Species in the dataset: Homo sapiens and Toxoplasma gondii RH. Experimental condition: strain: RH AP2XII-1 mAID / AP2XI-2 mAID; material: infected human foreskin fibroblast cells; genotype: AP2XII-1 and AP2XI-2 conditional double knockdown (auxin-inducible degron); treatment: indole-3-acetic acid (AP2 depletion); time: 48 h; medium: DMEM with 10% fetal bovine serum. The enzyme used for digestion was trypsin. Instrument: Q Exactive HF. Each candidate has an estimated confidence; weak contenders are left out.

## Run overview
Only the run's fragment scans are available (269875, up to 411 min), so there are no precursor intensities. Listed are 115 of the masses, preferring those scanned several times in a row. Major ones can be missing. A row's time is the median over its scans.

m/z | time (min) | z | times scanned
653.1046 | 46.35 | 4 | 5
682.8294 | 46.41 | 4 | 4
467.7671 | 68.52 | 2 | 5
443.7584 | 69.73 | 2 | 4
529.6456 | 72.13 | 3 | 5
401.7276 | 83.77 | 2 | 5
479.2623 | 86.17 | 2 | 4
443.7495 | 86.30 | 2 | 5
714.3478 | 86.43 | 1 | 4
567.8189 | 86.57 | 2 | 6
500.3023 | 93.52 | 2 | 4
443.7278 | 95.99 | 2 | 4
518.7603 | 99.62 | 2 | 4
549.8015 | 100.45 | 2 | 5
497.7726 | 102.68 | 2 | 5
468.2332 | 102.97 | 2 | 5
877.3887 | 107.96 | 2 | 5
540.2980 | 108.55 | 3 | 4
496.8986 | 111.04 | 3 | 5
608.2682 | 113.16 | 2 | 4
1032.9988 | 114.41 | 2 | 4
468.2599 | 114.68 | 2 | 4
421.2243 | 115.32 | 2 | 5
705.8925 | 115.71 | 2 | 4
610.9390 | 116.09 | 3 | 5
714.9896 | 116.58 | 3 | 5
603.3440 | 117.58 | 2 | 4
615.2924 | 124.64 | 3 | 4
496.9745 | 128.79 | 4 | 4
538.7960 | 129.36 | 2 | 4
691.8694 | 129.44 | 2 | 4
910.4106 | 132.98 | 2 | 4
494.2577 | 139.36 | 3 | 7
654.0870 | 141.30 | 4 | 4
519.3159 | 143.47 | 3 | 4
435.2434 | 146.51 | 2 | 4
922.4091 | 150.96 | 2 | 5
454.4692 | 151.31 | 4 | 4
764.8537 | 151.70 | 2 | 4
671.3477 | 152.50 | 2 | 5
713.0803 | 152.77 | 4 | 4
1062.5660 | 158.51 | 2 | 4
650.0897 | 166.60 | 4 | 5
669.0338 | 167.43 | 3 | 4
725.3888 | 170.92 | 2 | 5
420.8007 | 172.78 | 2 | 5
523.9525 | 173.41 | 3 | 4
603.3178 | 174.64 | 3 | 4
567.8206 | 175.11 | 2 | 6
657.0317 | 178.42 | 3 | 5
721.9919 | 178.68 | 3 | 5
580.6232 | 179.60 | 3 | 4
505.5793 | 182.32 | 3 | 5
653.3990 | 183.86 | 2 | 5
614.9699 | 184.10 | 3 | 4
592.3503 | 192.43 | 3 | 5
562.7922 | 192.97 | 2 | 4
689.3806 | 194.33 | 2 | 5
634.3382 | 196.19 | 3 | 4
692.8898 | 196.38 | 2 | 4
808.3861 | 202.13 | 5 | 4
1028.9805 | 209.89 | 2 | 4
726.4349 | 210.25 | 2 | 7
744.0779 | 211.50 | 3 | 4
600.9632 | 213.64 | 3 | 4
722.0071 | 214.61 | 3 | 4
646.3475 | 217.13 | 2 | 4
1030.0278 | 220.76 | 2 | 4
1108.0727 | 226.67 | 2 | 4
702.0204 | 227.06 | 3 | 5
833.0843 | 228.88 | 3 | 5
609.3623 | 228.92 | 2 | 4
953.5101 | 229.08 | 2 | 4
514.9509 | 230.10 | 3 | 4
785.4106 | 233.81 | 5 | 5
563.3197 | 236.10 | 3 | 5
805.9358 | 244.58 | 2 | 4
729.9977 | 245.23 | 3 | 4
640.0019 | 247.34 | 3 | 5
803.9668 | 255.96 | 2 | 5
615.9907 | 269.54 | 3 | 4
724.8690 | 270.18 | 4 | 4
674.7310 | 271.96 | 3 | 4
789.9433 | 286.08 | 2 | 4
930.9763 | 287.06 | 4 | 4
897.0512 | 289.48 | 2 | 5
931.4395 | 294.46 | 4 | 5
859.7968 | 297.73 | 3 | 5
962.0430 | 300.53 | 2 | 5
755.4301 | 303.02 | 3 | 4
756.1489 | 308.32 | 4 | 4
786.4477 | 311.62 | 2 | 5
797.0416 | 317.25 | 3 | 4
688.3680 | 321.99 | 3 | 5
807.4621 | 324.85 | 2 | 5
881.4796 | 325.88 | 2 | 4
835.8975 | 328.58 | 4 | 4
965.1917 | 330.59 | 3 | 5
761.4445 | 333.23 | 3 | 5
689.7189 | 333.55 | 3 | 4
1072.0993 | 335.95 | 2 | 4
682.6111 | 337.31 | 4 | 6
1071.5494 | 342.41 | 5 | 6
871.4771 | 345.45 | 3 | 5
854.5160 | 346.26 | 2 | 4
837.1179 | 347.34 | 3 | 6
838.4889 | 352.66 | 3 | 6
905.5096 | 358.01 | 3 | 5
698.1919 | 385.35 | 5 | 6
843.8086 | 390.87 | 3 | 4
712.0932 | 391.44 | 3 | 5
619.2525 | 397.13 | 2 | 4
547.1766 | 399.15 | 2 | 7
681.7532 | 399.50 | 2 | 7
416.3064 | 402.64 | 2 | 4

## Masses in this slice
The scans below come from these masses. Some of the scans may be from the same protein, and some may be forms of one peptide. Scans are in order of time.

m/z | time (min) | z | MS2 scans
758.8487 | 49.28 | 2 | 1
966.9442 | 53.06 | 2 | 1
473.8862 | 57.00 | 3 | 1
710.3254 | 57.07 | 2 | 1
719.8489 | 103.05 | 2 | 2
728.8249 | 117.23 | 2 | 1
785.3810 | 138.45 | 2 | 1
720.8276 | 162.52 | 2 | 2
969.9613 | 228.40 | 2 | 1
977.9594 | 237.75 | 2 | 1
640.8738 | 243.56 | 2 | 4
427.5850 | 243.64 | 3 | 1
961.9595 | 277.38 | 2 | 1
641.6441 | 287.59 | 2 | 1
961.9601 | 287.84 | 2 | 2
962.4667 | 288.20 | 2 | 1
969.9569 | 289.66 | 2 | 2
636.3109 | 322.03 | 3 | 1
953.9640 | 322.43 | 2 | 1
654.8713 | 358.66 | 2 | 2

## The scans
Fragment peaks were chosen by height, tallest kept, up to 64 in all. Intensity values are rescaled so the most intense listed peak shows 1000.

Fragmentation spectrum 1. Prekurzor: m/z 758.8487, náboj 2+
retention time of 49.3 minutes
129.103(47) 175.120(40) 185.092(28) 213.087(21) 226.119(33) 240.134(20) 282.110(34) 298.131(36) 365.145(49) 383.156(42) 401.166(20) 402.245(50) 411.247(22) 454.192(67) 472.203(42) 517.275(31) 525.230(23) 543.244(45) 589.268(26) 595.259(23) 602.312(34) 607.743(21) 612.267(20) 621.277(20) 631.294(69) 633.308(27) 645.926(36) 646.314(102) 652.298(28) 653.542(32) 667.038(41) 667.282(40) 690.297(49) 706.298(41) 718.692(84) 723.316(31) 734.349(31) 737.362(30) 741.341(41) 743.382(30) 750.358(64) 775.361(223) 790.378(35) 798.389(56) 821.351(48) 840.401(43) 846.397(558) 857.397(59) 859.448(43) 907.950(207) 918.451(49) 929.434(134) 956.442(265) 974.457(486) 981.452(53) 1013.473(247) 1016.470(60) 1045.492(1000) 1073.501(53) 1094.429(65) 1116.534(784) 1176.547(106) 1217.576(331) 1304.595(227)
Peak annotations:
y1	175.120
y3	402.245
y4	517.275
y5	646.314
y6	775.361
y7	846.397
y8	974.457
y9	1045.492
y10	1116.534
y11	1217.576
y12	1304.595
b2	213.087
b4	401.166
b5	472.203
b6	543.244
y8-18	956.442
b3-18	282.110
b4-18	383.156
b5-18	454.192
b6-18	525.230
a2	185.092
Suggested sequence: DPSTAAQAEEDVQR [almost certain, 99%]

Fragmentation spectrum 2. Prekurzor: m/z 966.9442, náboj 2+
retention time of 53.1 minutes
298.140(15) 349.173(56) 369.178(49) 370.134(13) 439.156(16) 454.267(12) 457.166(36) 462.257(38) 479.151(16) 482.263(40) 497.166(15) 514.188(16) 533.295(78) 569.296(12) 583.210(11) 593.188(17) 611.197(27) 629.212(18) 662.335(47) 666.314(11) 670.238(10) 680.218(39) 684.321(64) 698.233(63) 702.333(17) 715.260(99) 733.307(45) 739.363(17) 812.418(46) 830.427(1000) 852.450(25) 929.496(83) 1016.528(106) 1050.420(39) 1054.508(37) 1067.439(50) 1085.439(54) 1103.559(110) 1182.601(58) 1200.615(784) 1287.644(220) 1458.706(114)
Peak annotations:
y3	349.173
y4	462.257
y5	533.295
y6	662.335
y8	830.427
y9	929.496
y10	1016.528
y11	1103.559
y12	1200.615
y13	1287.644
y15	1458.706
y8-18	812.418
y12-18	1182.601
b4-18	370.134
b5-18	457.166
b6-18	514.188
b7-17	629.212
b8-18	715.260
internal PAE	298.140
internal PAEA	369.178
internal PAEAI	482.263
internal PAEAIS	569.296
Suggested sequence: EGSNSGNSPSSVPAEAISDK [almost certain, 99%]

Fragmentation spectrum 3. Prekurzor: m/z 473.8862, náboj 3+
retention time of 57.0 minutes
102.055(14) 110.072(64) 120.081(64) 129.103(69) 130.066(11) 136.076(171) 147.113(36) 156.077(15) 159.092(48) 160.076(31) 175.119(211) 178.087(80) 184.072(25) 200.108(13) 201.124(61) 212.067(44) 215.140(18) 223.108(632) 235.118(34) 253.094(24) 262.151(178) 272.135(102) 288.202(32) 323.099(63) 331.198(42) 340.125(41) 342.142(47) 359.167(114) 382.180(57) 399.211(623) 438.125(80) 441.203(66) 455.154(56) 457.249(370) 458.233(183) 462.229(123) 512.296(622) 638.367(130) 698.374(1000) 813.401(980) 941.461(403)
Peak annotations:
y1	175.119
y2	262.151
y3	399.211
y3(2+)	200.108
y4	512.296
y5	698.374
y6	813.401
y7	941.461
y3-17	382.180
y7-18(2+)	462.229
a2	223.108
imm H	110.072
imm Y	136.076
imm W	159.092
Suggested sequence: SYNNQDWLHSR [almost certain, 99%]

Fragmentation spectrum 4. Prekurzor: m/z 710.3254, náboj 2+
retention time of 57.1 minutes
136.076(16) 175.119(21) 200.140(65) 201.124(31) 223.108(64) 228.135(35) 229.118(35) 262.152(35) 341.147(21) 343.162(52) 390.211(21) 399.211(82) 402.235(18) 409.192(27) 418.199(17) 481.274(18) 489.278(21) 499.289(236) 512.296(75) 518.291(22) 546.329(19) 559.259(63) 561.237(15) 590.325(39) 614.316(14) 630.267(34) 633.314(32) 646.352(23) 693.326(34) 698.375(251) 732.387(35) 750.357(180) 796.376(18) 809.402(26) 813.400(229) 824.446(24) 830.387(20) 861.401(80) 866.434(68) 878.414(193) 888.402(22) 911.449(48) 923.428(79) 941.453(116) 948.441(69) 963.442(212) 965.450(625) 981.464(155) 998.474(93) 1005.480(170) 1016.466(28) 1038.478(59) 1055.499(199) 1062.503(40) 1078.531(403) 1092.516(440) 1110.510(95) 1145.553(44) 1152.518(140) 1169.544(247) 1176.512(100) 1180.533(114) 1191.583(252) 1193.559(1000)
The same neutral mass as scan 3, in a different charge state and at about the same time. Recurring here: scan 3's y1, y2, y3, y4, y5, y6 and y7.
Peak annotations:
y1	175.119
y2	262.152
y3	399.211
y4	512.296
y5	698.375
y6	813.400
y7	941.453
y8	1055.499
y9	1169.544
y6-17	796.376
y8-17	1038.478
y9-17	1152.518
a2	223.108
imm Y	136.076
Suggested sequence: SYNNQDWLHSR [almost certain, 99%]
Another precursor seems to contribute: NIDLSQC(cam)TVNTR [z=2] - b2 228.135, b3 343.162, y3 390.211, y4 489.278, y5 590.325, y6 750.357, y7 878.414, y8 965.450, y9 1078.531, y10 1193.559

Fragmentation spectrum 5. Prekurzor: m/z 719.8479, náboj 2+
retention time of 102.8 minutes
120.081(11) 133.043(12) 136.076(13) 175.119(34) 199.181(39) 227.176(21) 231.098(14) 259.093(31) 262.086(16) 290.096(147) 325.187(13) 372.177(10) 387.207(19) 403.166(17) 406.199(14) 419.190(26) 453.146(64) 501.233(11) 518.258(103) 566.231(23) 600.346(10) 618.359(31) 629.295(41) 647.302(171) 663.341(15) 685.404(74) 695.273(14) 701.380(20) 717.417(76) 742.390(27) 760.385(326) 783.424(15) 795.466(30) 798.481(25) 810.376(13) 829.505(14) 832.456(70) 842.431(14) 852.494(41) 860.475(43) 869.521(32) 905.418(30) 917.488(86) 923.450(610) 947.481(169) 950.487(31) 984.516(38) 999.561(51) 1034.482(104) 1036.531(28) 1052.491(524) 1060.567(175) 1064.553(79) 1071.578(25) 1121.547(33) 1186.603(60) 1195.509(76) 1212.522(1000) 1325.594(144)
Peak annotations:
y1	175.119
y3	419.190
y4	518.258
y5	647.302
y6	760.385
y7	923.450
y8	1052.491
y9	1212.522
y10	1325.594
b2	227.176
b3	387.207
y4-17	501.233
y5-18	629.295
y8-18	1034.482
y9-17	1195.509
a2	199.181
internal LC(cam)E	403.166
internal EYL	406.199
internal C(cam)EY	453.146
internal LC(cam)EY	566.231
imm C(cam)	133.043
imm Y	136.076
Suggested sequence: ILC(cam)EYLEVEDR [almost certain, 99%]

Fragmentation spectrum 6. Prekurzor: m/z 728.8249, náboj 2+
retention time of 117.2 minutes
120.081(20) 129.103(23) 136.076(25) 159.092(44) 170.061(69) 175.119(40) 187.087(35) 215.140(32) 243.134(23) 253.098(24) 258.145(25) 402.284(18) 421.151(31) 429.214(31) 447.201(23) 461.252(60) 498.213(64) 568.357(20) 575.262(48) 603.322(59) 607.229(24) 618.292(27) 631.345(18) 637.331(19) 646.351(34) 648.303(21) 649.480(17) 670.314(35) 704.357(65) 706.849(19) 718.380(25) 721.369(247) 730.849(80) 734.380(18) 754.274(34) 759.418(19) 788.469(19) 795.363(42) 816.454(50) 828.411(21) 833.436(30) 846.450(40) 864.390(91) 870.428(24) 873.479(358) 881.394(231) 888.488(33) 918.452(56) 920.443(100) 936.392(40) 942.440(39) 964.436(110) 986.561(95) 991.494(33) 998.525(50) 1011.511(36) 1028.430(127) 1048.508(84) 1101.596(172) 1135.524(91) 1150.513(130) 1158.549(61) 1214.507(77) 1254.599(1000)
Peak annotations:
y3	461.252
y5	721.369
y6	881.394
y7	1028.430
y8	1214.507
b2	243.134
b3	429.214
y1-18	129.103
y2-17	258.145
y7-64	964.436
y8-64	1150.513
a2	215.140
imm Y	136.076
imm W	159.092
Suggested sequence: IEWM(ox)C(cam)PYWQK [almost certain, 99%]

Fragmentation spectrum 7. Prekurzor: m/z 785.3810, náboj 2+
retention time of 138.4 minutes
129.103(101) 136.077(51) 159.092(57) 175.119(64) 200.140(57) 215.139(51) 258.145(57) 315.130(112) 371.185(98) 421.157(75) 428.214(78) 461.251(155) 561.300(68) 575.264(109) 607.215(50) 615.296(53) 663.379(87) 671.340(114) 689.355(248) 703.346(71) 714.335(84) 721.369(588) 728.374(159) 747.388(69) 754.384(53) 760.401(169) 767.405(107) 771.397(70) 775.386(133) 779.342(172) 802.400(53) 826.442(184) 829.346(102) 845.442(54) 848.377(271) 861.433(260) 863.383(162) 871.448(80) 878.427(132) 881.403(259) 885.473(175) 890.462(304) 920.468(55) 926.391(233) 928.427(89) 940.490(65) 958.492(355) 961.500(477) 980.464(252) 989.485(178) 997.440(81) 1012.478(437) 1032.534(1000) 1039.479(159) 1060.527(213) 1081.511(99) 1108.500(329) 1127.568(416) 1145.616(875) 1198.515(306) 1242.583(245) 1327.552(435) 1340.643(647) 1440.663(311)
Peak annotations:
y3	461.251
y5	721.369
y6	881.403
y8	1198.515
y9	1327.552
y10	1440.663
b6	848.377
b8	1108.500
y1-18	129.103
y2-17	258.145
internal C(cam)PY	421.157
internal PYWQ	575.264
imm Y	136.077
imm W	159.092
Suggested sequence: KIEWMC(cam)PYWQK at M+1 [almost certain, 99%]

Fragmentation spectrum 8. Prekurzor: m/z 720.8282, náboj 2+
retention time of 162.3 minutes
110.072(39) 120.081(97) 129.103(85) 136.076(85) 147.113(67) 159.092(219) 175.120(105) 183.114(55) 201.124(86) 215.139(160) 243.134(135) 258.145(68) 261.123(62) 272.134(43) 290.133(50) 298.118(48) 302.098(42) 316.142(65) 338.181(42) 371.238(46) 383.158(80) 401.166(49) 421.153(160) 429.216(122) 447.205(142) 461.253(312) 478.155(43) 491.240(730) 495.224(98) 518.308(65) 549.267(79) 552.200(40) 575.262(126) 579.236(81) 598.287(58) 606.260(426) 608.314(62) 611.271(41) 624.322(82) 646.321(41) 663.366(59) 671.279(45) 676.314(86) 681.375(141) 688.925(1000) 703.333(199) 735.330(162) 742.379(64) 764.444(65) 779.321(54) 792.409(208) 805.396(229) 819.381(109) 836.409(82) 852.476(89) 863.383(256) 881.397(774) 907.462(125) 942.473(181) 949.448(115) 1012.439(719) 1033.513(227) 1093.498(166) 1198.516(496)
Compared with scan 6, the neutral mass is about 15.99 Da lighter. Recurring here: scan 6's b2, b3, y3 and y6. Moved by the same mass: scan 6's y7 to 1012.439, y8 to 1198.516.
Peak annotations:
y1	147.113
y3	461.253
y4	624.322
y6	881.397
y7	1012.439
y8	1198.516
b2	243.134
b3	429.216
y1-18	129.103
y2-17	258.145
a2	215.139
internal C(cam)PY	421.153
internal PYW	447.205
internal WMC(cam)	478.155
internal PYWQ	575.262
imm Y	136.076
imm W	159.092
Suggested sequence: IEWMC(cam)PYWQK [almost certain, 99%]

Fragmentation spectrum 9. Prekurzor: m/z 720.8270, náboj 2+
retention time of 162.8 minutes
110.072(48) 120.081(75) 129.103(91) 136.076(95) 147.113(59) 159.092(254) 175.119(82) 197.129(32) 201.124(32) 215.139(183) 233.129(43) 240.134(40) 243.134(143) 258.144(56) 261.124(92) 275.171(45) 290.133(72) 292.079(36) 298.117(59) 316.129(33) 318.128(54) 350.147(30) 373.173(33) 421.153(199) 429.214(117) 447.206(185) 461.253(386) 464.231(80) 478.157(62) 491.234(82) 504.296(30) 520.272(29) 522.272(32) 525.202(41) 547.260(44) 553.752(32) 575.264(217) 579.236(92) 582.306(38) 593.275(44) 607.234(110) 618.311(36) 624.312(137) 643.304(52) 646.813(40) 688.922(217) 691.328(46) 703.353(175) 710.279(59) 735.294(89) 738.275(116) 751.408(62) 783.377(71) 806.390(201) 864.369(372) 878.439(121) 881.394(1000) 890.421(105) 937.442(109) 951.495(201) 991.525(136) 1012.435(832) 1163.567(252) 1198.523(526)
Same precursor as scan 8. The peaks in common include that scan's b2, b3, y1, y3, y4, y6, y7 and y8.
Peak annotations:
y1	147.113
y2	275.171
y3	461.253
y4	624.312
y6	881.394
y7	1012.435
y8	1198.523
b2	243.134
b3	429.214
y1-18	129.103
y2-17	258.144
y6-17	864.369
a2	215.139
internal PY-28	233.129
internal PY	261.124
internal WM-28	290.133
internal MC(cam)	292.079
internal EW-18	298.117
internal EW	316.129
internal WM	318.128
internal C(cam)PY	421.153
internal PYW	447.206
internal WMC(cam)	478.157
internal PYWQ	575.264
internal C(cam)PYW	607.234
imm Y	136.076
imm W	159.092
Suggested sequence: IEWMC(cam)PYWQK [almost certain, 99%]

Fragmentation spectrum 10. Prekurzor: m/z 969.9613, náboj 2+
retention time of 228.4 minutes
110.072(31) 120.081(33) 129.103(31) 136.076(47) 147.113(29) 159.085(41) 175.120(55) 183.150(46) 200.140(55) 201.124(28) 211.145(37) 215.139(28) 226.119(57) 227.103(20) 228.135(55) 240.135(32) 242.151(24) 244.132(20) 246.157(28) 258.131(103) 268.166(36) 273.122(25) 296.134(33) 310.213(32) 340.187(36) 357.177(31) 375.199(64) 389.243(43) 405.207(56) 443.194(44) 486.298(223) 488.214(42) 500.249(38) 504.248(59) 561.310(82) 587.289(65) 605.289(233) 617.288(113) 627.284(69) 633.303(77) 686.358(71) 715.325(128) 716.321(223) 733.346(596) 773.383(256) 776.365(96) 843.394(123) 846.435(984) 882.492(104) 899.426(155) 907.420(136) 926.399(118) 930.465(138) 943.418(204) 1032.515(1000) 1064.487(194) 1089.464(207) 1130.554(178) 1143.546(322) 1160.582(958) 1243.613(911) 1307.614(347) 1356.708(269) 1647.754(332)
Peak annotations:
y1	175.120
y2	246.157
y3	375.199
y4	504.248
y5	605.289
y6	733.346
y7	846.435
y8	1032.515
y9	1160.582
y10	1307.614
b2	228.135
y5-18	587.289
y6-17	716.321
y9-17	1143.546
y10-64	1243.613
a2	200.140
internal LS	201.124
internal IQ	242.151
Suggested sequence: NLSGM(ox)LM(ox)QWIQTEEAR [almost certain, 99%]

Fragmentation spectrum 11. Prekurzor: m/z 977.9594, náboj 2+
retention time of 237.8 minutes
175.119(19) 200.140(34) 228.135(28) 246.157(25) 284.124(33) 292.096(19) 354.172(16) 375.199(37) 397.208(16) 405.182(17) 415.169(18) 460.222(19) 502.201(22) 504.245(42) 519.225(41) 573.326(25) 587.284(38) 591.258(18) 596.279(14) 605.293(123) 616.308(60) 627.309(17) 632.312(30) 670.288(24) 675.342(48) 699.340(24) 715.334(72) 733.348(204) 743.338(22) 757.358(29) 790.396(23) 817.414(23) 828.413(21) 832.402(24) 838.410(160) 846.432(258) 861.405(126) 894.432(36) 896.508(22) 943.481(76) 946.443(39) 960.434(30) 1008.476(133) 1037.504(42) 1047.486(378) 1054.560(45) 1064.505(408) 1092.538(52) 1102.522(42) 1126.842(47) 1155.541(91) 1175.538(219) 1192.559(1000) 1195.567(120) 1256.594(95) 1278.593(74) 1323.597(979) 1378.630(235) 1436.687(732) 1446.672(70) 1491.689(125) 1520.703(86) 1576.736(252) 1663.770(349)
Relative to scan 10, the neutral mass is about 16.00 Da heavier. Shared peaks include scan 10's b2, y1, y2, y3, y4, y5, y6 and y7. Moved by the same mass: that scan's y10 to 1323.597.
Peak annotations:
y1	175.119
y2	246.157
y3	375.199
y4	504.245
y5	605.293
y6	733.348
y7	846.432
y8	1064.505
y9	1192.559
y10	1323.597
y11	1436.687
b2	228.135
b5	519.225
b6	632.312
y5-18	587.284
y6-18	715.334
y7-18	828.413
y8-17	1047.486
y9-17	1175.538
y13-64	1576.736
y14-64	1663.770
b4-18	354.172
b5-17	502.201
a2	200.140
internal SGM(ox)	292.096
internal LSGM(ox)	405.182
internal QW(diox)I	460.222
internal LMQW(diox)	591.258
Suggested sequence: NLSGM(ox)LMQW(diox)IQTEEAR [highly likely, 90%]

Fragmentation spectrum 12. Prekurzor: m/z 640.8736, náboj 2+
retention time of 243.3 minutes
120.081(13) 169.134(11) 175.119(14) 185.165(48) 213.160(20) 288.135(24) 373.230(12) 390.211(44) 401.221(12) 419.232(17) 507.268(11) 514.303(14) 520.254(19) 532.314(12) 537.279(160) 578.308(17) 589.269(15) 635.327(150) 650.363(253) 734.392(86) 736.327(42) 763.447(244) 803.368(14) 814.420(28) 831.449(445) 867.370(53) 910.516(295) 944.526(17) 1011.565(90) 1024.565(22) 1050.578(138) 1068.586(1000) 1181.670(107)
Peak annotations:
y1	175.119
y4	390.211
y5	537.279
y6	650.363
y7	763.447
y8	910.516
y9	1011.565
y10	1068.586
y11	1181.670
b2	213.160
y5-17	520.254
y10-18	1050.578
a2	185.165
internal LGTF	419.232
imm F	120.081
Suggested sequence: VLGTFLLFGSAR [almost certain, 99%]

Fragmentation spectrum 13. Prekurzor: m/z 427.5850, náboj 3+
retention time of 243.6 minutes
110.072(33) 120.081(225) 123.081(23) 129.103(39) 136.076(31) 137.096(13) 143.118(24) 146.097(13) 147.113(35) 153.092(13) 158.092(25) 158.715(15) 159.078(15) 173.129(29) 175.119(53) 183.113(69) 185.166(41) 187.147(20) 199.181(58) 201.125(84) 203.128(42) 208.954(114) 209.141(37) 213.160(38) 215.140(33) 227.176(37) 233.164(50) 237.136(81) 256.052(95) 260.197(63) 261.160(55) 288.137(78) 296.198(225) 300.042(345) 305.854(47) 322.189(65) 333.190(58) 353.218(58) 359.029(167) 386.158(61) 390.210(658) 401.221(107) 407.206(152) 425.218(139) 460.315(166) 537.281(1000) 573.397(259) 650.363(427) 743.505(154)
Same neutral mass as scan 12, in a different charge state and at about the same time. The peaks in common include scan 12's b2, y1, y4, y5 and y6.
Peak annotations:
y1	175.119
y3	333.190
y4	390.210
y5	537.281
y6	650.363
b2	213.160
y1-17	158.092
b4-18	353.218
a2	185.166
internal GT	159.078
internal LL-28	199.181
internal LL	227.176
internal FL-28	233.164
internal FL	261.160
imm F	120.081
Suggested sequence: VLGTFLLFGSAR [almost certain, 99%]

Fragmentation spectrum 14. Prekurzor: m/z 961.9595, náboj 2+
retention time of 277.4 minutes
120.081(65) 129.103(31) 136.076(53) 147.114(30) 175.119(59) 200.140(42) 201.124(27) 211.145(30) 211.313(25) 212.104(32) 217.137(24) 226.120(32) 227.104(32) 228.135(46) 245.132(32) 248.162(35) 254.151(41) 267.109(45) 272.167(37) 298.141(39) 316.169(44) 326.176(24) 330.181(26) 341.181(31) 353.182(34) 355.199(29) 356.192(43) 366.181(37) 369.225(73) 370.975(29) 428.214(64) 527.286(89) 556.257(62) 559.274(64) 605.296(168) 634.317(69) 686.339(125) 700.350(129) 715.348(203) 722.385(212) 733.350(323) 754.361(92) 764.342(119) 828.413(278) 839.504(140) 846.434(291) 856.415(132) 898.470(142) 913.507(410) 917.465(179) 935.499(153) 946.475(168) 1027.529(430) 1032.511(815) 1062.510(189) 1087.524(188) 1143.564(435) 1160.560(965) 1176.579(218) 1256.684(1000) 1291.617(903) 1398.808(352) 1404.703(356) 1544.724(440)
Compared with scan 10, this peptide measures about 16.00 Da lighter. Shared peaks include that scan's b2, y1, y5, y6, y7, y8 and y9. Moved by the same mass: that scan's y10 to 1291.617.
Peak annotations:
y1	175.119
y5	605.296
y6	733.350
y7	846.434
y8	1032.511
y9	1160.560
y10	1291.617
y11	1404.703
b2	228.135
y6-18	715.348
y7-18	828.413
y9-17	1143.564
b3-17	298.141
a2	200.140
internal LS	201.124
internal LM-28	217.137
internal LM	245.132
internal LMQW	559.274
Suggested sequence: NLSGM(ox)LMQWIQTEEAR [almost certain, 99%]

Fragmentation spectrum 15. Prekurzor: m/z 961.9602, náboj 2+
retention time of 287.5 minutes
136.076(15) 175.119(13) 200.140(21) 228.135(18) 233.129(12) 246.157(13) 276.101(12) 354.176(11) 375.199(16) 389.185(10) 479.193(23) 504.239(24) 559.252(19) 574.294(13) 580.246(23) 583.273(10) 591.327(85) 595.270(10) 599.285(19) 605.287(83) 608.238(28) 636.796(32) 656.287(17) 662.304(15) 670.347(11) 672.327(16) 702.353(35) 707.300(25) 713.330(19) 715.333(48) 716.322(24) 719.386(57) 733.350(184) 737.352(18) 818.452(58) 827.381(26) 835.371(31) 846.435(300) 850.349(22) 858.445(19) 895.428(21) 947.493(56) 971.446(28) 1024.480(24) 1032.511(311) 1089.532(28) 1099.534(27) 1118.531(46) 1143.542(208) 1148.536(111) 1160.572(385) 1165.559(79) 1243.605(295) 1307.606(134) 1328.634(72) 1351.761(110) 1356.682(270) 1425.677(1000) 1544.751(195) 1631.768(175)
Same precursor as scan 14, but 10 min later. A modification may sit on another residue here, which would move the fragments between the two sites. Shared peaks include that scan's b2, y1, y5, y6, y7, y8 and y9.
Peak annotations:
y1	175.119
y2	246.157
y3	375.199
y4	504.239
y5	605.287
y6	733.350
y7	846.435
y8	1032.511
y9	1160.572
y10	1307.606
b2	228.135
y6-18	715.333
y6-17	716.322
y9-17	1143.542
y10-64	1243.605
y13-64	1544.751
b4-18	354.176
b6-17	599.285
a2	200.140
internal SGM	276.101
internal LM(ox)Q	389.185
Suggested sequence: NLSGMLM(ox)QWIQTEEAR [almost certain, 99%]

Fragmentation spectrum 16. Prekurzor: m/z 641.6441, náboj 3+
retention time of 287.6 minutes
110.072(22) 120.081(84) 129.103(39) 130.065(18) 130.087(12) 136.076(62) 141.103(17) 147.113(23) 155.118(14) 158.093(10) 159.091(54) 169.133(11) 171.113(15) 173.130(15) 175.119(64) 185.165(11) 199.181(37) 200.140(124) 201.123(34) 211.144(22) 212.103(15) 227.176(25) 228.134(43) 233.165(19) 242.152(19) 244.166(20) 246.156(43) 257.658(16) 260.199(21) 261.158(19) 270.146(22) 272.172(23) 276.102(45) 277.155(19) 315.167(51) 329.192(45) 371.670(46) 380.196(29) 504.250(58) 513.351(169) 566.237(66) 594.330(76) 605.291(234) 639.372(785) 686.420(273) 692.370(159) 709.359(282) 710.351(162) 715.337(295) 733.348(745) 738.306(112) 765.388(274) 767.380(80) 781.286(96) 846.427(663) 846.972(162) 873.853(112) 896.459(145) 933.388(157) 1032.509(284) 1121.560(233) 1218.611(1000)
Same neutral mass as scan 15, in a different charge state and at about the same time. Recurring here: that scan's b2, y1, y2, y4, y5, y6, y7 and y8.
Peak annotations:
y1	175.119
y2	246.156
y4	504.250
y5	605.291
y6	733.348
y7	846.427
y8	1032.509
b2	228.134
b3	315.167
y1-17	158.093
y6-18	715.337
a2	200.140
internal SGM	276.102
imm W	159.091
Suggested sequence: NLSGMLM(ox)QWIQTEEAR [about even, 55%]; or NLSGM(ox)LMQWIQTEEAR [about even, 45%]

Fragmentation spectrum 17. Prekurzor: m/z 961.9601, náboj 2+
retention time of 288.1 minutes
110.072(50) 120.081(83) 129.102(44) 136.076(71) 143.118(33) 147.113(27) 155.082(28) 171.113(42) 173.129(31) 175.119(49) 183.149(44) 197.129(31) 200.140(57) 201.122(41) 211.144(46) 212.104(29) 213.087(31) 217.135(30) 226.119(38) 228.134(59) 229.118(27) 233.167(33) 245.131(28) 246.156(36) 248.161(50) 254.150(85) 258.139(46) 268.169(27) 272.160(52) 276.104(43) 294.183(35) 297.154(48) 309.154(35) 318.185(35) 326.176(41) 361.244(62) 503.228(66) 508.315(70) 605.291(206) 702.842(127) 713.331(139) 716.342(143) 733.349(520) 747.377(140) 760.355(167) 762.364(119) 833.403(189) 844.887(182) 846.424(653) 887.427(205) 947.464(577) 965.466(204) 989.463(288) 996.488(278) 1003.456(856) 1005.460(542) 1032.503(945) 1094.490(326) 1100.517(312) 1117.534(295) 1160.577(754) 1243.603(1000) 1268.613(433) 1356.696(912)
Same precursor as scan 15. The peaks in common include that scan's b2, y1, y2, y5, y6, y7, y8 and y9.
Peak annotations:
y1	175.119
y2	246.156
y5	605.291
y6	733.349
y7	846.424
y8	1032.503
y9	1160.577
b2	228.134
b5	503.228
y10-64	1243.603
y11-64	1356.696
b3-18	297.154
a2	200.140
internal SGM	276.104
Suggested sequence: NLSGMLM(ox)QWIQTEEAR [almost certain, 98%]

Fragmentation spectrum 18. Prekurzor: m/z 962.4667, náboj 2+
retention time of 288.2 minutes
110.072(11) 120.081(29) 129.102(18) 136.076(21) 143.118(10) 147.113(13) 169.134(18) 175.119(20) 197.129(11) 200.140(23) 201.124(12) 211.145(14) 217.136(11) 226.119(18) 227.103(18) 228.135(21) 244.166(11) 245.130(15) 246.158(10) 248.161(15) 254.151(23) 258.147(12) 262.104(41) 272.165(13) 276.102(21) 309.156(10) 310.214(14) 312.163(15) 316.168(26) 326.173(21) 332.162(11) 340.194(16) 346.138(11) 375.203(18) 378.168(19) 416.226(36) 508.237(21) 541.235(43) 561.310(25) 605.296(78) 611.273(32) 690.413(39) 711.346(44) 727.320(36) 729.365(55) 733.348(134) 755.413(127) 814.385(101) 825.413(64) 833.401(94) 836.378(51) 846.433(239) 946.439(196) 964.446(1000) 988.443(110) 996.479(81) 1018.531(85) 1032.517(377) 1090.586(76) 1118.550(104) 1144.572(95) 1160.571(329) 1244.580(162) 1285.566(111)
Peak annotations:
y1	175.119
y2	246.158
y3	375.203
y5	605.296
y6	733.348
y7	846.433
y8	1032.517
y9	1160.571
b2	228.135
a2	200.140
internal LSG	258.147
Suggested sequence: NLSGM(ox)LMQWIQTEEAR at M+1 [about even, 50%]; or NLSGMLM(ox)QWIQTEEAR at M+1 [about even, 45%]

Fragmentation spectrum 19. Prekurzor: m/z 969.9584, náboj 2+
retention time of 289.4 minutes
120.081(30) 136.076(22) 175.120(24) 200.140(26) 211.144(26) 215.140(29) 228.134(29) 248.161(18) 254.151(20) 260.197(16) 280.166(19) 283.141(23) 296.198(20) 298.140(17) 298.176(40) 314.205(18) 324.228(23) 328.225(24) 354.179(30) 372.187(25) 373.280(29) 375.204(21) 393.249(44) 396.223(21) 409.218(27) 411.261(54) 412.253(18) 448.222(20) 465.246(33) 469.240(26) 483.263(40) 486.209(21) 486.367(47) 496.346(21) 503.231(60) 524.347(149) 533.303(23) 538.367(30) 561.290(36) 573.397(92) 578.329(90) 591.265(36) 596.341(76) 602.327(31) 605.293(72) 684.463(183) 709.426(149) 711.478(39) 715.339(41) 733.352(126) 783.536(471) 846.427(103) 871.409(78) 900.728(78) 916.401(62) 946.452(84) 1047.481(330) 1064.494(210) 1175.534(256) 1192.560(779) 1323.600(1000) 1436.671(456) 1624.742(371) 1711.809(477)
Same precursor as scan 10, but 61 min later. A modification may sit on another residue here, which would move the fragments between the two sites. Shared peaks include that scan's b2, y1, y3, y5, y6 and y7.
Peak annotations:
y1	175.120
y3	375.204
y5	605.293
y6	733.352
y7	846.427
y10	1323.600
y11	1436.671
y13	1624.742
y14	1711.809
b2	228.134
b4	372.187
b5	503.231
y6-18	715.339
b3-17	298.140
b4-18	354.179
b5-17	486.209
a2	200.140
internal LM(ox)QW(ox)	591.265
Suggested sequence: NLSGMLM(ox)QW(ox)IQTEEAR [almost certain, 99%]

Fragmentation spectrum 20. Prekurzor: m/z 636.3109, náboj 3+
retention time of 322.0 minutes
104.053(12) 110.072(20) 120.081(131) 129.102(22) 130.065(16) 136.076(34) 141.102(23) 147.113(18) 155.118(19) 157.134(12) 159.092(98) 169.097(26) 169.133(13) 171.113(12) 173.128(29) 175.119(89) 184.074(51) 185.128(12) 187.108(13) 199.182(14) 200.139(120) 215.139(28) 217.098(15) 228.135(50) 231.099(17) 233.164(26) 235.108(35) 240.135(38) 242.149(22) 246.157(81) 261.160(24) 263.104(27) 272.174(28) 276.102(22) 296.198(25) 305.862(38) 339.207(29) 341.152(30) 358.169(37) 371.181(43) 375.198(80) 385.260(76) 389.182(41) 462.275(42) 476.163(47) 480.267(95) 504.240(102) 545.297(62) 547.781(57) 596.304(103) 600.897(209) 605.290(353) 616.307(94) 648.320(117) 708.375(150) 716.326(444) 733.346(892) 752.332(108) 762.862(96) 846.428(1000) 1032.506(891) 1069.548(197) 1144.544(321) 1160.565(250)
Compared with scan 14, this peptide measures about 15.99 Da lighter. The peaks in common include scan 14's b2, y1, y5, y6, y7, y8 and y9.
Peak annotations:
y1	175.119
y2	246.157
y3	375.198
y4	504.240
y5	605.290
y6	733.346
y7	846.428
y8	1032.506
y9	1160.565
b2	228.135
b6	616.307
y3-17	358.169
y6-17	716.326
a2	200.139
internal TE	231.099
internal IQ	242.149
internal SGM	276.102
internal LSGM	389.182
imm M	104.053
imm W	159.092
Suggested sequence: NLSGMLMQWIQTEEAR [almost certain, 99%]

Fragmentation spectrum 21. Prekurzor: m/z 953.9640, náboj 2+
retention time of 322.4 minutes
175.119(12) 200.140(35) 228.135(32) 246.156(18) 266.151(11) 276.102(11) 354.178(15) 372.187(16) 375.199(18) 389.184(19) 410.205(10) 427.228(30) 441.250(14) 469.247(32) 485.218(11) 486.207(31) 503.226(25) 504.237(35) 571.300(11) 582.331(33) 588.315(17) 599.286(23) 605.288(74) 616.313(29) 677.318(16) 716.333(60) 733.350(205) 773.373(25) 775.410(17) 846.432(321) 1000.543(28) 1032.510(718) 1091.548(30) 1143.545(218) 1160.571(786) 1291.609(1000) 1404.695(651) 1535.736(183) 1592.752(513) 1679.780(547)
The same neutral mass as scan 20, at another charge and at about the same time. Shared peaks include that scan's y2, y3, y4, y5, y6, y7, y8 and y9.
Peak annotations:
y1	175.119
y2	246.156
y3	375.199
y4	504.237
y5	605.288
y6	733.350
y7	846.432
y8	1032.510
y9	1160.571
y10	1291.609
y11	1404.695
y12	1535.736
y13	1592.752
y14	1679.780
b2	228.135
b4	372.187
b5	503.226
b6	616.313
y9-17	1143.545
b4-18	354.178
b5-18	485.218
b5-17	486.207
b6-17	599.286
a2	200.140
a6	588.315
internal SGM	276.102
internal LSGM	389.184
Suggested sequence: NLSGMLMQWIQTEEAR [almost certain, 99%]

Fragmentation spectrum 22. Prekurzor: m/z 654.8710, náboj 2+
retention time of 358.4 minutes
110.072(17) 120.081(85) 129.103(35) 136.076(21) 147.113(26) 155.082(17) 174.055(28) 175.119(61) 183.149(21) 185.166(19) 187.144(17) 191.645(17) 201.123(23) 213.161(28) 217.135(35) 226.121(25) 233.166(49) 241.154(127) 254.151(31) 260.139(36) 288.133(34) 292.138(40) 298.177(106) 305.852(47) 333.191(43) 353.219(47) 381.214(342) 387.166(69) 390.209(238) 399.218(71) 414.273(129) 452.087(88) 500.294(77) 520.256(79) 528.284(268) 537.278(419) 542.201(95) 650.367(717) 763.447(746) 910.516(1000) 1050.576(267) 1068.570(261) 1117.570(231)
Against scan 13, this peptide measures about 27.99 Da heavier. Shared peaks include that scan's y1, y3, y4, y5 and y6. Shifted by that mass: scan 13's b2 to 241.154.
Peak annotations:
y1	175.119
y3	333.191
y4	390.209
y5	537.278
y6	650.367
y7	763.447
y8	910.516
y10	1068.570
b2	241.154
b3	298.177
b4	399.218
y5-17	520.256
y10-18	1050.576
b4-18	381.214
b5-18	528.284
a2	213.161
imm F	120.081
Suggested sequence: (fo)-VLGTFLLFGSAR [highly likely, 85%]; or other [less likely, 15%]

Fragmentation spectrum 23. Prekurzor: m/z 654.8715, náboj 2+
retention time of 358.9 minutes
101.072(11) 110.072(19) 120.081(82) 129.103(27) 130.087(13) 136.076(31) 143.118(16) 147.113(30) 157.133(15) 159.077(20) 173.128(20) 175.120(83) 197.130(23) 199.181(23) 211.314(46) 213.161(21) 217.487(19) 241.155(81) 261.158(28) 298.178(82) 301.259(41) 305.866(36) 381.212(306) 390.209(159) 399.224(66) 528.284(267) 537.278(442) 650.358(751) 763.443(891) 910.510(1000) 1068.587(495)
Same precursor as scan 22. Shared peaks include that scan's b4, y1, y4, y5, y6, y7, y8 and y10.
Peak annotations:
y1	175.120
y4	390.209
y5	537.278
y6	650.358
y7	763.443
y8	910.510
y10	1068.587
b2	241.155
b3	298.178
b4	399.224
b4-18	381.212
b5-18	528.284
a2	213.161
internal GT	159.077
internal FL	261.158
imm F	120.081
Suggested sequence: (fo)-VLGTFLLFGSAR [highly likely, 90%]

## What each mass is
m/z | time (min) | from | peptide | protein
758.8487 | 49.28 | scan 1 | DPSTAAQAEEDVQR | Lysine decarboxylase family protein (A0A7J6JZT0)
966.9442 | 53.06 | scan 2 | EGSNSGNSPSSVPAEAISDK | Lysine decarboxylase family protein (A0A7J6JZT0)
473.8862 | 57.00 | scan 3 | SYNNQDWLHSR | Lysine decarboxylase family protein (A0A7J6JZT0)
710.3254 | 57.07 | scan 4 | SYNNQDWLHSR | Lysine decarboxylase family protein (A0A7J6JZT0)
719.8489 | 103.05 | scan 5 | ILC(cam)EYLEVEDR | Lysine decarboxylase family protein (A0A7J6JZT0)
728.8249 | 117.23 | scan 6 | IEWM(ox)C(cam)PYWQK | Lysine decarboxylase family protein (A0A7J6JZT0)
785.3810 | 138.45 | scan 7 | KIEWMC(cam)PYWQK at M+1 | Lysine decarboxylase family protein (A0A7J6JZT0)
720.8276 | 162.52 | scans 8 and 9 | IEWMC(cam)PYWQK | Lysine decarboxylase family protein (A0A7J6JZT0)
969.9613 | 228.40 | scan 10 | NLSGM(ox)LM(ox)QWIQTEEAR | Lysine decarboxylase family protein (A0A7J6JZT0)
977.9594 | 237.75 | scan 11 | NLSGM(ox)LMQW(diox)IQTEEAR | Lysine decarboxylase family protein (A0A7J6JZT0)
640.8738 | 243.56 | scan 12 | VLGTFLLFGSAR | Lysine decarboxylase family protein (A0A7J6JZT0)
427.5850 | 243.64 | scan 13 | VLGTFLLFGSAR | Lysine decarboxylase family protein (A0A7J6JZT0)
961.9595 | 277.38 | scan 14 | NLSGM(ox)LMQWIQTEEAR | Lysine decarboxylase family protein (A0A7J6JZT0)
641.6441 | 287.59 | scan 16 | NLSGMLM(ox)QWIQTEEAR (site uncertain) | Lysine decarboxylase family protein (A0A7J6JZT0)
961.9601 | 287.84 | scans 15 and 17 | NLSGMLM(ox)QWIQTEEAR | Lysine decarboxylase family protein (A0A7J6JZT0)
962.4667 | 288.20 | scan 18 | NLSGM(ox)LMQWIQTEEAR at M+1 (site uncertain) | Lysine decarboxylase family protein (A0A7J6JZT0)
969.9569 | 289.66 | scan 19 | NLSGMLM(ox)QW(ox)IQTEEAR | Lysine decarboxylase family protein (A0A7J6JZT0)
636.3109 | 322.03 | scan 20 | NLSGMLMQWIQTEEAR | Lysine decarboxylase family protein (A0A7J6JZT0)
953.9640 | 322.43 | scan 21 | NLSGMLMQWIQTEEAR | Lysine decarboxylase family protein (A0A7J6JZT0)
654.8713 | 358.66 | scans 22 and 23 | (fo)-VLGTFLLFGSAR | Lysine decarboxylase family protein (A0A7J6JZT0)

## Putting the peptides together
- Scans 1, 2, 3, 4, 5, 6, 7, 8, 9, 10, 11, 12, 13, 14, 15, 16, 17, 18, 19, 20, 21, 22 and 23: 8 peptides of Lysine decarboxylase family protein (TGRH88_041240, A0A7J6JZT0, Toxoplasma gondii). These scans cover residues 28-47, 56-66, 73-83, 89-100, 120-133, 136-146 and 149-164 of its 397 residues.